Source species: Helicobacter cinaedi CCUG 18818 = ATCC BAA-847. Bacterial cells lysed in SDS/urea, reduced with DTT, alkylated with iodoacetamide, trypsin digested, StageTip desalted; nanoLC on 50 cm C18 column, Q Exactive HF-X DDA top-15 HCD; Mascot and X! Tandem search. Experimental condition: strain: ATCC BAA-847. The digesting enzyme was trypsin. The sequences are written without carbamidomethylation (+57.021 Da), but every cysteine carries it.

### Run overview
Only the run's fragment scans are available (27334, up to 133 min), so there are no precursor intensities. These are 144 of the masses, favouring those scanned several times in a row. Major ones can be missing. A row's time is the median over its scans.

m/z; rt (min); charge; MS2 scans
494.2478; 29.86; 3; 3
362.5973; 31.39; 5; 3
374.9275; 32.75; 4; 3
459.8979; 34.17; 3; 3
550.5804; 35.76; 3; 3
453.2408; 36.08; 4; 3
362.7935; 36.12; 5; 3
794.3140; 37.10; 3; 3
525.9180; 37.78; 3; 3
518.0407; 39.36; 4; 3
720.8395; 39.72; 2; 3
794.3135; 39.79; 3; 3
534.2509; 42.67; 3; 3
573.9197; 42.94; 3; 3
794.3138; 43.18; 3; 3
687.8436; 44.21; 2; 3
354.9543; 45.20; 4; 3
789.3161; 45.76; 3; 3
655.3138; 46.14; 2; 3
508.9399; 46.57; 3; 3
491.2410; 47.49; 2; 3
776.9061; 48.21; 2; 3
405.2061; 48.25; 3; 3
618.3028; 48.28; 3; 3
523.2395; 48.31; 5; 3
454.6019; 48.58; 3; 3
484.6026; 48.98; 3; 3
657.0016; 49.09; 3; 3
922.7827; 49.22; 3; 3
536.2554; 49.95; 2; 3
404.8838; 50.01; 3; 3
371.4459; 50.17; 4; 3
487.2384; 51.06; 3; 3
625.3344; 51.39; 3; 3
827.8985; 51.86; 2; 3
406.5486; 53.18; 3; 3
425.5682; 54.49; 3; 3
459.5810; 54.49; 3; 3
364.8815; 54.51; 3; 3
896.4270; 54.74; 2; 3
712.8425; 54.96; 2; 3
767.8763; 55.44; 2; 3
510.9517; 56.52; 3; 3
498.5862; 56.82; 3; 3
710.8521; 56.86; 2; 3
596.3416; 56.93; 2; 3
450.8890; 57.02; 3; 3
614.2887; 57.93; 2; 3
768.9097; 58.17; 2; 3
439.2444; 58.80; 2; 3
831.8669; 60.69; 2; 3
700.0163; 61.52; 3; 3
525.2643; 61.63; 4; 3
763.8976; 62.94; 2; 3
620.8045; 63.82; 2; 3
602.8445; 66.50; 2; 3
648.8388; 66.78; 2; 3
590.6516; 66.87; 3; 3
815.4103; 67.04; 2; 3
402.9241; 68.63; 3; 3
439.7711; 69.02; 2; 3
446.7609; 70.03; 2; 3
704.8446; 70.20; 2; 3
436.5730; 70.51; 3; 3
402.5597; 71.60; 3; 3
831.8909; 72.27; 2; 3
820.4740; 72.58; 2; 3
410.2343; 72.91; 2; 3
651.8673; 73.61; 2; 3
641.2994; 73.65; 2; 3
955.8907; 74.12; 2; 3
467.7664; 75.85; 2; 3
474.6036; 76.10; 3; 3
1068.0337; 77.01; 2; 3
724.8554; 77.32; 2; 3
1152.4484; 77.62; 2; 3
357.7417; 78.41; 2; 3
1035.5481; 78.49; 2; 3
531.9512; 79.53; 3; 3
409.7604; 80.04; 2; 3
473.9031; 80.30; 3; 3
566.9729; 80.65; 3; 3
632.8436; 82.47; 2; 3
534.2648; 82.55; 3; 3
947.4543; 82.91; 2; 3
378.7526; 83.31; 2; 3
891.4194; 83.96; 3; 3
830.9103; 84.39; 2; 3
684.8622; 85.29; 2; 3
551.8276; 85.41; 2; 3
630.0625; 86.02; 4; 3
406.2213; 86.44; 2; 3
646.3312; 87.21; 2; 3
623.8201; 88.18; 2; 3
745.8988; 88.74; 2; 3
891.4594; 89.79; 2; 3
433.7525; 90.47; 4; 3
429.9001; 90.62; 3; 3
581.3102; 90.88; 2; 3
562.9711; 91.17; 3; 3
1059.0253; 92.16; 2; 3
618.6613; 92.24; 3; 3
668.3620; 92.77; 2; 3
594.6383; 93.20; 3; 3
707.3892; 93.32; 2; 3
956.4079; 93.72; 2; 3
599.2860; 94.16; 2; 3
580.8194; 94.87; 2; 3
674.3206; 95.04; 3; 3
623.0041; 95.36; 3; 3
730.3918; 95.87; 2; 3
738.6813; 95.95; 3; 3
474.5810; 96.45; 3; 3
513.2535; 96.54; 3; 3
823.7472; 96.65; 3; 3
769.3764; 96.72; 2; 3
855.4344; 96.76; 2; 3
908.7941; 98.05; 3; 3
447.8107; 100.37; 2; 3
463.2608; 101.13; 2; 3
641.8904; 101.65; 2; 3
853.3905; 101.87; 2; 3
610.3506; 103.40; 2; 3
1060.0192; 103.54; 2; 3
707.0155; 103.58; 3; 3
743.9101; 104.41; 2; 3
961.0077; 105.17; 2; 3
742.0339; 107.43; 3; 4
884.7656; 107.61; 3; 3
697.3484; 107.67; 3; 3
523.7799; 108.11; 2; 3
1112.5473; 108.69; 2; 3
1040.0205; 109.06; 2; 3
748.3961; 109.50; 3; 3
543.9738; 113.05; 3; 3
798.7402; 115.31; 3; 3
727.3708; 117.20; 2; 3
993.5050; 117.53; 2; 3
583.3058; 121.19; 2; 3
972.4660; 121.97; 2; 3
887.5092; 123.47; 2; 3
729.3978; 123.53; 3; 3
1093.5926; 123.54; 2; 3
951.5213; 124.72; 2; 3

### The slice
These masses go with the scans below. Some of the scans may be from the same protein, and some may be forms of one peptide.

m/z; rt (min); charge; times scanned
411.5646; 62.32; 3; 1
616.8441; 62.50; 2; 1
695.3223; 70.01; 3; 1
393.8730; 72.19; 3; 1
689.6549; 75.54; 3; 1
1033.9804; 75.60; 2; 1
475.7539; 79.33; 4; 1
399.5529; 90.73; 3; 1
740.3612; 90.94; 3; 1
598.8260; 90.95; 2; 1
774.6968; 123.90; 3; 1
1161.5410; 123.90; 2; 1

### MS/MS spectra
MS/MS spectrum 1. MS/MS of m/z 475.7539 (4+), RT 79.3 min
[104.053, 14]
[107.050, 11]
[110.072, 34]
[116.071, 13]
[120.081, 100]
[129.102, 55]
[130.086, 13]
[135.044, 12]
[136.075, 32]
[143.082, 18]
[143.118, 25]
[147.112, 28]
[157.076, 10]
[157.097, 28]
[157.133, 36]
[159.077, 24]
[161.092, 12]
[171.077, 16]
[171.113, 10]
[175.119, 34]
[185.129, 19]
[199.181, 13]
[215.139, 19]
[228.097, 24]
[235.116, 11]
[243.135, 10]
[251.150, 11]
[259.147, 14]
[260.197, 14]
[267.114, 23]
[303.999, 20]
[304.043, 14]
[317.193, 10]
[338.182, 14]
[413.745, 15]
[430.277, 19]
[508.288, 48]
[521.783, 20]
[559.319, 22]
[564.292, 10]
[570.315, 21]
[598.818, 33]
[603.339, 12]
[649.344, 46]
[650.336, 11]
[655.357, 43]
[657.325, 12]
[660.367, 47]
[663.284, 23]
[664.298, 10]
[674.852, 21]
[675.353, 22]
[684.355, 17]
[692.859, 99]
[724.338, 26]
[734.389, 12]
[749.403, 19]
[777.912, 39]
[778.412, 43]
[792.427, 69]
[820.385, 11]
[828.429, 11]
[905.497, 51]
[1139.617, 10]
Plausible peptides: none found

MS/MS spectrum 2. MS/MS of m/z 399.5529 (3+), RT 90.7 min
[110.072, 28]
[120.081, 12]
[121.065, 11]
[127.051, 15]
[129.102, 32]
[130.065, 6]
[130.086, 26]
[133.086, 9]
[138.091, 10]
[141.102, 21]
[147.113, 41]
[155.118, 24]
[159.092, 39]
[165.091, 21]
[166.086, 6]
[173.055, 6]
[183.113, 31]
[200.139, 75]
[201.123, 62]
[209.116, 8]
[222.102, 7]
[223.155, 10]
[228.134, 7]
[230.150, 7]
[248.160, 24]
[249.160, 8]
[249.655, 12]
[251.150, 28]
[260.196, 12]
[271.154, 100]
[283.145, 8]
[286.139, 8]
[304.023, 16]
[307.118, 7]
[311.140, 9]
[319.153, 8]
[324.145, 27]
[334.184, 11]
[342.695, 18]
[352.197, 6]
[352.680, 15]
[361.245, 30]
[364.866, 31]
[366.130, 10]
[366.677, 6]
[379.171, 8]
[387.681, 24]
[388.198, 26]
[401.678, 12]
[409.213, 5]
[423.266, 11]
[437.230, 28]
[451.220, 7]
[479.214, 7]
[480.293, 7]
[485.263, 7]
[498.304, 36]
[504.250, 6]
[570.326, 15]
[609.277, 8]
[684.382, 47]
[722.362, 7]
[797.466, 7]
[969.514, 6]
Plausible peptides: {"NLGDIWHLTK": "99%"}
From: Prophage protein (HCBAA847_1873, A0AAI8MP07)
What each peak is: 147.113 is y1; 248.160 is y2; 361.245 is y3; 498.304 is y4; 249.655 is y4²⁺; 684.382 is y5; 342.695 is y5²⁺; 797.466 is y6; 969.514 is y8; 485.263 is y8²⁺; 228.134 is b2; 129.102 is y1-H2O; 130.086 is y1-NH3; 230.150 is y2-H2O; 480.293 is y4-H2O; 334.184 is y5-NH3²⁺; 200.139 is a2; 286.139 is internal LGD; 352.197 is internal HLT; 437.230 is internal IWH; 110.072 is imm(H); 159.092 is imm(W)

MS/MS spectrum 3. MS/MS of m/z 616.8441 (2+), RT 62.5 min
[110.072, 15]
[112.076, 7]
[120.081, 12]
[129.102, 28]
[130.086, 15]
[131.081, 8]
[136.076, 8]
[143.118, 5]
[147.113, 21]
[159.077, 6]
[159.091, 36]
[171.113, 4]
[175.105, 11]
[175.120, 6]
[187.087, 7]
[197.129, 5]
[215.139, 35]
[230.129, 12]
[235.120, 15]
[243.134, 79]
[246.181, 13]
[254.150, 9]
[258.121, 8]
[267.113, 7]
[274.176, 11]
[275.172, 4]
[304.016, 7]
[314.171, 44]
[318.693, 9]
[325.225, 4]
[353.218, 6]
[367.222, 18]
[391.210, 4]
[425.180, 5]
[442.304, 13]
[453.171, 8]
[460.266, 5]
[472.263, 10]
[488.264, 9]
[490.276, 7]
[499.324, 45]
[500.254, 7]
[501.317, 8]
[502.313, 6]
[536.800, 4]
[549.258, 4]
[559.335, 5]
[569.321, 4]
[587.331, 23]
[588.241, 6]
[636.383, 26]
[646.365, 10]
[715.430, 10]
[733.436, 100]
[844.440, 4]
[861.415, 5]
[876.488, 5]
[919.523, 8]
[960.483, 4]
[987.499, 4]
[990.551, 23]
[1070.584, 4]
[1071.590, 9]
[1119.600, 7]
Plausible peptides: {"IEAWPHGPVVK": "99%"}
From: Prophage protein (HCBAA847_1873, A0AAI8MP07)
What each peak is: 147.113 is y1; 246.181 is y2; 442.304 is y4; 499.324 is y5; 636.383 is y6; 318.693 is y6²⁺; 733.436 is y7; 367.222 is y7²⁺; 919.523 is y8; 460.266 is y8²⁺; 990.551 is y9; 1119.600 is y10; 243.134 is b2; 314.171 is b3; 500.254 is b4; 987.499 is b9; 129.102 is y1-H2O; 130.086 is y1-NH3; 215.139 is a2; 197.129 is internal PV; 230.129 is internal AW-CO; 235.120 is internal PH; 254.150 is internal GPV; 258.121 is internal AW; 353.218 is internal GPVV; 391.210 is internal HGPV; 488.264 is internal PHGPV; 587.331 is internal PHGPVV; 110.072 is imm(H); 159.091 is imm(W)

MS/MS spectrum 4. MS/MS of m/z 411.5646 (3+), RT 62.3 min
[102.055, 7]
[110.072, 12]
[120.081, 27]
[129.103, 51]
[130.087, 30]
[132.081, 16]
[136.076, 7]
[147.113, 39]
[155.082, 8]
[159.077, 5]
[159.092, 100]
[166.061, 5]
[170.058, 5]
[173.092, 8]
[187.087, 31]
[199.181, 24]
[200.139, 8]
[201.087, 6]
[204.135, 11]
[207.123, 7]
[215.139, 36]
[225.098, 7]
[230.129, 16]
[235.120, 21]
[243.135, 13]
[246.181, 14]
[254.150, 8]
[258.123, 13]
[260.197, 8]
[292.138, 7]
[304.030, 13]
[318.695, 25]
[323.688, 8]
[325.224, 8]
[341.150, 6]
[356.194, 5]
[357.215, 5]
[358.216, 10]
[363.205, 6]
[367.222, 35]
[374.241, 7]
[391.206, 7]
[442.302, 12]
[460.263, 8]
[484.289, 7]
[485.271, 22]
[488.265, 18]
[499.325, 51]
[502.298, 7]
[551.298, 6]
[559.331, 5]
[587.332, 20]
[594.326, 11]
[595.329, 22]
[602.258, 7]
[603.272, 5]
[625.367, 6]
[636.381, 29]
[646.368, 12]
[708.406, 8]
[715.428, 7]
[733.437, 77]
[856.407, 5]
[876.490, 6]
The same neutral mass as scan 3, at another charge and at about the same time. The peaks in common include scan 3's y2, y4, y5, y6, y6²⁺, y7, y7²⁺ and y8²⁺.
Plausible peptides: {"IEAWPHGPVVK": "99%"}
From: Prophage protein (HCBAA847_1873, A0AAI8MP07)
What each peak is: 147.113 is y1; 246.181 is y2; 442.302 is y4; 499.325 is y5; 636.381 is y6; 318.695 is y6²⁺; 733.437 is y7; 367.222 is y7²⁺; 460.263 is y8²⁺; 243.135 is b2; 129.103 is y1-H2O; 130.087 is y1-NH3; 551.298 is y10-H2O²⁺; 215.139 is a2; 155.082 is internal GP; 173.092 is internal EA-CO; 201.087 is internal EA; 207.123 is internal PH-CO; 230.129 is internal AW-CO; 235.120 is internal PH; 254.150 is internal GPV; 258.123 is internal AW; 292.138 is internal PHG; 391.206 is internal HGPV; 488.265 is internal PHGPV; 587.332 is internal PHGPVV; 102.055 is imm(E); 110.072 is imm(H); 159.092 is imm(W)

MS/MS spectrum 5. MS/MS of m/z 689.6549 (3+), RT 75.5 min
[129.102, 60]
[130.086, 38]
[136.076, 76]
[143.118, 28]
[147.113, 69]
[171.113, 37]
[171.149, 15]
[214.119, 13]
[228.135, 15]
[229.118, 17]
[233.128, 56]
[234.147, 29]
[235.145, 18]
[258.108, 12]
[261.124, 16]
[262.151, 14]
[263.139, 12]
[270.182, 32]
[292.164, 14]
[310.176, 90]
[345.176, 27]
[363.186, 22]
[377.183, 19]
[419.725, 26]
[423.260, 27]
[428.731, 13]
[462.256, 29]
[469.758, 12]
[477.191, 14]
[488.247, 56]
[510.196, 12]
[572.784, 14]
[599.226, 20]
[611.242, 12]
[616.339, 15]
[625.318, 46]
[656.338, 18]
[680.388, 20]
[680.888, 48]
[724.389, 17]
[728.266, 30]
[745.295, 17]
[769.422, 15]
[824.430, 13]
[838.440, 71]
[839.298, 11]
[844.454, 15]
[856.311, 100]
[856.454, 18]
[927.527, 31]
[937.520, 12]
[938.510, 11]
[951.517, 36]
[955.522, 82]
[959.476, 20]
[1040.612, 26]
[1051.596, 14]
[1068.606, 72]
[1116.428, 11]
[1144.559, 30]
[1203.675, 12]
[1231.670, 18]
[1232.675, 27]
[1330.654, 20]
Plausible peptides: {"NMTHDEQPYLNVYVESK": "99%"}
From: Prophage protein (HCBAA847_1873, A0AAI8MP07)
What each peak is: 147.113 is y1; 234.147 is y2; 363.186 is y3; 462.256 is y4; 625.318 is y5; 724.389 is y6; 838.440 is y7; 419.725 is y7²⁺; 951.517 is y8; 599.226 is b5; 728.266 is b6; 856.311 is b7; 477.191 is b8²⁺; 1116.428 is b9; 129.102 is y1-H2O; 130.086 is y1-NH3; 345.176 is y3-H2O; 839.298 is b7-NH3; 377.183 is internal NVY; 510.196 is internal HDEQ; 136.076 is imm(Y)
Likely co-fragmented peptide: AVVVEQLSVNADEVKPESR/3 at m/z 690.37, with 171.113 is b2; 262.151 is y2; 270.182 is b3; 488.247 is y4; 616.339 is y5; 844.454 is y7; 959.476 is y8; 1144.559 is y10; 1330.654 is y12

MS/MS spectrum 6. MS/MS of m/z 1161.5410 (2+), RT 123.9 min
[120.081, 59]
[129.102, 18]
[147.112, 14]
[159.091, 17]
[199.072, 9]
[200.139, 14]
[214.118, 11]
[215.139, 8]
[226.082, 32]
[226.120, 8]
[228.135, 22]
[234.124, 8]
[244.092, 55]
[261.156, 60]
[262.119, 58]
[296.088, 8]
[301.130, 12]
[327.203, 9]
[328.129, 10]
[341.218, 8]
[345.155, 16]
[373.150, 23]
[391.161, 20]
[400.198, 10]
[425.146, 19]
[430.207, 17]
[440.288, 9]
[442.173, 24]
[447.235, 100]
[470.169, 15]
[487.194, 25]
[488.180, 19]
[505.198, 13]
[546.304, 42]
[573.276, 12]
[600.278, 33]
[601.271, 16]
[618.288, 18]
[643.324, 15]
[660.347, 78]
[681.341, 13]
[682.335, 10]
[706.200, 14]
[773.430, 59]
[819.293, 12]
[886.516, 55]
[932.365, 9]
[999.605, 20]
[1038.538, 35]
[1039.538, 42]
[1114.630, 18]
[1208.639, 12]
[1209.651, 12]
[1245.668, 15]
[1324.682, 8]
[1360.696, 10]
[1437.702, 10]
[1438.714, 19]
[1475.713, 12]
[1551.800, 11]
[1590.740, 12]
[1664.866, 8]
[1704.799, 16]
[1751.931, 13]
Plausible peptides: {"ENFNLNDDDMDILLNVWNK": "99%"}
From: Prophage protein (HCBAA847_1873, A0AAI8MP07)
What each peak is: 147.112 is y1; 261.156 is y2; 447.235 is y3; 546.304 is y4; 660.347 is y5; 773.430 is y6; 886.516 is y7; 999.605 is y8; 1114.630 is y9; 1245.668 is y10; 1360.696 is y11; 1475.713 is y12; 1590.740 is y13; 1704.799 is y14; 244.092 is b2; 391.161 is b3; 618.288 is b5; 129.102 is y1-H2O; 430.207 is y3-NH3; 643.324 is y5-NH3; 226.082 is b2-H2O; 373.150 is b3-H2O; 487.194 is b4-H2O; 488.180 is b4-NH3; 600.278 is b5-H2O; 200.139 is internal NL-CO; 214.118 is internal NV; 228.135 is internal NL; 234.124 is internal NF-CO; 262.119 is internal NF; 301.130 is internal WN; 327.203 is internal LNV; 341.218 is internal LLN; 400.198 is internal NVW; 440.288 is internal LLNV; 120.081 is imm(F); 159.091 is imm(W)

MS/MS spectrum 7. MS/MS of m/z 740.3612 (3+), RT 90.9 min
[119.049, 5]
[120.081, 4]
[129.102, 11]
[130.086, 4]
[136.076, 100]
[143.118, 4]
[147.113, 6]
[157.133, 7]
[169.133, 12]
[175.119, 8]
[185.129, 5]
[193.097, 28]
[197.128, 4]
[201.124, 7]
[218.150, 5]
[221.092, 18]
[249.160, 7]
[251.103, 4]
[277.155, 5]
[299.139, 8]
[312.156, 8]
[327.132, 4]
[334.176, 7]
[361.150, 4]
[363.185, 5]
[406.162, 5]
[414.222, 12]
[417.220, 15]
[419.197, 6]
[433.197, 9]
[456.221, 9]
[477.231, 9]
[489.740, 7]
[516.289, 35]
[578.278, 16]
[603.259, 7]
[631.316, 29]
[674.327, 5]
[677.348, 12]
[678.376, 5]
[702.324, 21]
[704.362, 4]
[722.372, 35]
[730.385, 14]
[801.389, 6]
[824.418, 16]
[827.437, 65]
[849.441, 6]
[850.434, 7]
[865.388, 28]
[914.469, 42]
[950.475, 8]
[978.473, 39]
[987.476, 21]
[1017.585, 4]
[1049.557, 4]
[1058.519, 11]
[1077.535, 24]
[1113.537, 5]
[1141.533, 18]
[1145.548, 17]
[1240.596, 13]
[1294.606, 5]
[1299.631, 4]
Plausible peptides: none found

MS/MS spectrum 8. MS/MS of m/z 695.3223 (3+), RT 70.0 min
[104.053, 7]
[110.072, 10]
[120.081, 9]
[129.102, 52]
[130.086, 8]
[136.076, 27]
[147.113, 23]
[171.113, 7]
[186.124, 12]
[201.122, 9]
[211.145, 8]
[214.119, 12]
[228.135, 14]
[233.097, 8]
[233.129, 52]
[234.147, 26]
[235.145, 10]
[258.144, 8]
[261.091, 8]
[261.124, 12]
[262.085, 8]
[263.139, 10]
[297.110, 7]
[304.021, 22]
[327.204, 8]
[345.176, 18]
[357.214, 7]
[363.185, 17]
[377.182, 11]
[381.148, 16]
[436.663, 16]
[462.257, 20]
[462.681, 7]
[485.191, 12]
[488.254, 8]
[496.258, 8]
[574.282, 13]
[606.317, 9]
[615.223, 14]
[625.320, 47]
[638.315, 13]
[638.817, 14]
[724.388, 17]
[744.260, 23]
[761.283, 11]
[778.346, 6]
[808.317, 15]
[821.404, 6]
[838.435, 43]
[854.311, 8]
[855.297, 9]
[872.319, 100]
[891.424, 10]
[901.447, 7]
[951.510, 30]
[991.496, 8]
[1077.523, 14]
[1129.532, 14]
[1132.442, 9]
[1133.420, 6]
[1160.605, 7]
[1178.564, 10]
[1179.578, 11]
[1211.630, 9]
Plausible peptides: {"NM(ox)THDEQPYLNVYVESK isolated at M+1": "99%"}
From: Prophage protein (HCBAA847_1873, A0AAI8MP07)
What each peak is: 147.113 is y1; 234.147 is y2; 363.185 is y3; 462.257 is y4; 625.320 is y5; 724.388 is y6; 838.435 is y7; 951.510 is y8; 1211.630 is y10; 606.317 is y10²⁺; 262.085 is b2; 615.223 is b5; 744.260 is b6; 872.319 is b7; 436.663 is b7²⁺; 485.191 is b8²⁺; 1132.442 is b9; 129.102 is y1-H2O; 130.086 is y1-NH3; 345.176 is y3-H2O; 821.404 is y7-NH3; 808.317 is b7-CH4SO; 854.311 is b7-H2O; 855.297 is b7-NH3; 186.124 is internal NV-CO; 214.119 is internal NV; 228.135 is internal LN; 233.129 is internal PY-CO; 235.145 is internal VY-CO; 261.124 is internal PY; 263.139 is internal VY; 327.204 is internal LNV; 377.182 is internal NVY; 488.254 is internal PYLN; 104.053 is imm(M); 110.072 is imm(H); 136.076 is imm(Y)

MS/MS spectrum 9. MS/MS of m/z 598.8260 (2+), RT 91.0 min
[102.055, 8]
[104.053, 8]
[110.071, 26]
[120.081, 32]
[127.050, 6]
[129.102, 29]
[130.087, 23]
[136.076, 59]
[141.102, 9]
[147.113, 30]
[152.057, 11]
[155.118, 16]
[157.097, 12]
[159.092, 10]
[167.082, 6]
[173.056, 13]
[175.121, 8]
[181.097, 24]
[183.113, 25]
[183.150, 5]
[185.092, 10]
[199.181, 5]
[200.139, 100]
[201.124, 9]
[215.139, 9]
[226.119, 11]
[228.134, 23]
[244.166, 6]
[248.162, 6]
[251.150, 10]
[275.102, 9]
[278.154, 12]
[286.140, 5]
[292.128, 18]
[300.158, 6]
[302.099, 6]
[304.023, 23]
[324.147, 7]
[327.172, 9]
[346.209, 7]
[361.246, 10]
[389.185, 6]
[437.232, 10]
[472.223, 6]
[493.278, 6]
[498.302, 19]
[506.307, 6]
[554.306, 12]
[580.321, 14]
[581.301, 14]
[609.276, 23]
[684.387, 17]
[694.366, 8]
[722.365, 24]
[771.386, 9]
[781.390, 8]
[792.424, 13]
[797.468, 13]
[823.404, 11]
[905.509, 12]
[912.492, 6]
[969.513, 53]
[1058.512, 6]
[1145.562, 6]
The same neutral mass as scan 2, in a different charge state and at about the same time. The peaks in common include scan 2's b2, y1, y2, y3, y4, y5, y6 and y8.
Plausible peptides: {"NLGDIWHLTK": "99%"}
From: Prophage protein (HCBAA847_1873, A0AAI8MP07)
What each peak is: 147.113 is y1; 248.162 is y2; 361.246 is y3; 498.302 is y4; 684.387 is y5; 797.468 is y6; 912.492 is y7; 969.513 is y8; 228.134 is b2; 129.102 is y1-H2O; 130.087 is y1-NH3; 200.139 is a2; 286.140 is internal LGD; 437.232 is internal IWH; 472.223 is internal GDIW; 110.071 is imm(H); 159.092 is imm(W)

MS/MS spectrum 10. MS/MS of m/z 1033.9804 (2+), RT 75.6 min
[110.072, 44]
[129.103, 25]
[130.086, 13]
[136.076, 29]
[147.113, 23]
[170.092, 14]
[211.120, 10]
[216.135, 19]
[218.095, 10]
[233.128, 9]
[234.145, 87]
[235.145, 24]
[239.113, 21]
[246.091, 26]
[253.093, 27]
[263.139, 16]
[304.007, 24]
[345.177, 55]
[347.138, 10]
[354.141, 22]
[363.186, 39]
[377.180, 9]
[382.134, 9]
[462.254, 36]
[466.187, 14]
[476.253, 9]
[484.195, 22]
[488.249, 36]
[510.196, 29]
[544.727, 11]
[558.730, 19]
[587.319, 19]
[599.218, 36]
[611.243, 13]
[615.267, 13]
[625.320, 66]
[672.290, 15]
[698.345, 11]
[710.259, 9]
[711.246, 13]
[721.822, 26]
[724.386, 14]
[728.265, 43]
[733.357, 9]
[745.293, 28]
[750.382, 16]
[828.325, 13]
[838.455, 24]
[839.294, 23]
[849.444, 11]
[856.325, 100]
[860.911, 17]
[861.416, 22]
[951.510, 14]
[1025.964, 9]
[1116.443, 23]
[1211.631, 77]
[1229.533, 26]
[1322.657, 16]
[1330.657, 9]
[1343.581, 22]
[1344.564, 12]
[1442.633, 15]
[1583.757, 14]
The same neutral mass as scan 5, at another charge and at about the same time. Shared peaks include that scan's b9, y1, y2, y3, y4, y5, y6 and y8.
Plausible peptides: {"NMTHDEQPYLNVYVESK": "99%"}
From: Prophage protein (HCBAA847_1873, A0AAI8MP07)
What each peak is: 147.113 is y1; 234.145 is y2; 363.186 is y3; 462.254 is y4; 625.320 is y5; 724.386 is y6; 951.510 is y8; 476.253 is y8²⁺; 1211.631 is y10; 1583.757 is y13; 860.911 is y14²⁺; 246.091 is b2; 347.138 is b3; 484.195 is b4; 599.218 is b5; 728.265 is b6; 856.325 is b7; 1116.443 is b9; 558.730 is b9²⁺; 1229.533 is b10; 615.267 is b10²⁺; 1343.581 is b11; 672.290 is b11²⁺; 1442.633 is b12; 721.822 is b12²⁺; 129.103 is y1-H2O; 130.086 is y1-NH3; 216.135 is y2-H2O; 345.177 is y3-H2O; 1322.657 is y11-NH3; 466.187 is b4-H2O; 710.259 is b6-H2O; 711.246 is b6-NH3; 839.294 is b7-NH3; 218.095 is a2; 828.325 is a7; 211.120 is internal TH-CO; 235.145 is internal VY-CO; 239.113 is internal TH; 253.093 is internal HD; 263.139 is internal VY; 354.141 is internal THD; 377.180 is internal NVY; 382.134 is internal HDE; 488.249 is internal PYLN; 510.196 is internal HDEQ; 587.319 is internal PYLNV; 750.382 is internal PYLNVY; 110.072 is imm(H); 136.076 is imm(Y); 861.416 is y14²⁺ 13C

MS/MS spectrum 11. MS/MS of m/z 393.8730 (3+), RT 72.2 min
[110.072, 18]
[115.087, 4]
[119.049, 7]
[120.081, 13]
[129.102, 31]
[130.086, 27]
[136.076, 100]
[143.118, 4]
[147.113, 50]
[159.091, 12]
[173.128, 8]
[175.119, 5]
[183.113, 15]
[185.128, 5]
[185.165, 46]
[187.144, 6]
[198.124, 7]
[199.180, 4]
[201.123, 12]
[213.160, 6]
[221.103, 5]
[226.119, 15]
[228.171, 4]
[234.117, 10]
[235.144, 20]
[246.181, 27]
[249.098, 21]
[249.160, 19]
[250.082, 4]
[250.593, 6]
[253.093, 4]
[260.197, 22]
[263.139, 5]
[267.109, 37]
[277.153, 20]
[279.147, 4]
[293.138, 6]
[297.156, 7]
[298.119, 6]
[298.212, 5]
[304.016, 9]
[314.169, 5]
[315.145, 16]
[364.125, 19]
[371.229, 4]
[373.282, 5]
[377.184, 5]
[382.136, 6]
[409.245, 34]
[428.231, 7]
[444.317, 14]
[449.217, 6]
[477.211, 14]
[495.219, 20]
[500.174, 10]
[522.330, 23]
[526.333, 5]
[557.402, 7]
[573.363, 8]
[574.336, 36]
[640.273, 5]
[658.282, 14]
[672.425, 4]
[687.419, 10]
Plausible peptides: no reliable match

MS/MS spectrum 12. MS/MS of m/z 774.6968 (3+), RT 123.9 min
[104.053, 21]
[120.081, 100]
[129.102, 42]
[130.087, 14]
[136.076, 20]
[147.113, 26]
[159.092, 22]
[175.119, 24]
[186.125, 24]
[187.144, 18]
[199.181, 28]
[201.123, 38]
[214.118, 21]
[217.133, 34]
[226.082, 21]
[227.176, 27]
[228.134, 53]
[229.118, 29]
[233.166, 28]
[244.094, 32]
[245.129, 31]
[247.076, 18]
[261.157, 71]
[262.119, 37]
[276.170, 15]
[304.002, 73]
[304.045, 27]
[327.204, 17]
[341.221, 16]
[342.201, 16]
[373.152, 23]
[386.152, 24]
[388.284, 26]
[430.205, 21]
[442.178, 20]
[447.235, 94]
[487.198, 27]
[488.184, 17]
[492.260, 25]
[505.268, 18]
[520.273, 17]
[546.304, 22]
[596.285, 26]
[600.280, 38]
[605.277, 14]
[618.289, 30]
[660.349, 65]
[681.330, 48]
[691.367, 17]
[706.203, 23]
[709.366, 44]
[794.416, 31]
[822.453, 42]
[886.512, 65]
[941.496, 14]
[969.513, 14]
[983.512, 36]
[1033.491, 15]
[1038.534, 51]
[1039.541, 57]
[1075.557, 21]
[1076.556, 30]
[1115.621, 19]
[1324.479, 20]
Same neutral mass as scan 6, at another charge and at about the same time. The peaks in common include that scan's b2, b5, y1, y2, y3, y4, y5 and y7.
Plausible peptides: {"ENFNLNDDDMDILLNVWNK": "90%"}
From: Prophage protein (HCBAA847_1873, A0AAI8MP07)
What each peak is: 147.113 is y1; 261.157 is y2; 447.235 is y3; 546.304 is y4; 660.349 is y5; 886.512 is y7; 244.094 is b2; 618.289 is b5; 129.102 is y1-H2O; 130.087 is y1-NH3; 430.205 is y3-NH3; 226.082 is b2-H2O; 373.152 is b3-H2O; 487.198 is b4-H2O; 488.184 is b4-NH3; 600.280 is b5-H2O; 327.204 is internal LNV; 341.221 is internal LLN; 342.201 is internal DIL; 104.053 is imm(M); 120.081 is imm(F); 159.092 is imm(W)

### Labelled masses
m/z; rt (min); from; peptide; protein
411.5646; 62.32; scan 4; IEAWPHGPVVK; Prophage protein (A0AAI8MP07)
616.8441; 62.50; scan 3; IEAWPHGPVVK; Prophage protein (A0AAI8MP07)
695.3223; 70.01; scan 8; NM(ox)THDEQPYLNVYVESK isolated at M+1; Prophage protein (A0AAI8MP07)
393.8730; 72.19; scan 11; not assigned; -
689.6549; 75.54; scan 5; NMTHDEQPYLNVYVESK; Prophage protein (A0AAI8MP07)
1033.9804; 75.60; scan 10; NMTHDEQPYLNVYVESK; Prophage protein (A0AAI8MP07)
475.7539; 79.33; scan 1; not assigned; -
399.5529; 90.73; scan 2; NLGDIWHLTK; Prophage protein (A0AAI8MP07)
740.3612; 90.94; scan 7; not assigned; -
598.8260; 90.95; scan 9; NLGDIWHLTK; Prophage protein (A0AAI8MP07)
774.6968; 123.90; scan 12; ENFNLNDDDMDILLNVWNK; Prophage protein (A0AAI8MP07)
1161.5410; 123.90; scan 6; ENFNLNDDDMDILLNVWNK; Prophage protein (A0AAI8MP07)

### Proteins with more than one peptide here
- Scans 2, 3, 4, 5, 6, 8, 9, 10 and 12: 4 peptides of Prophage protein (HCBAA847_1873, A0AAI8MP07). These scans cover residues 59-69, 86-114 and 125-141 of its 175 residues.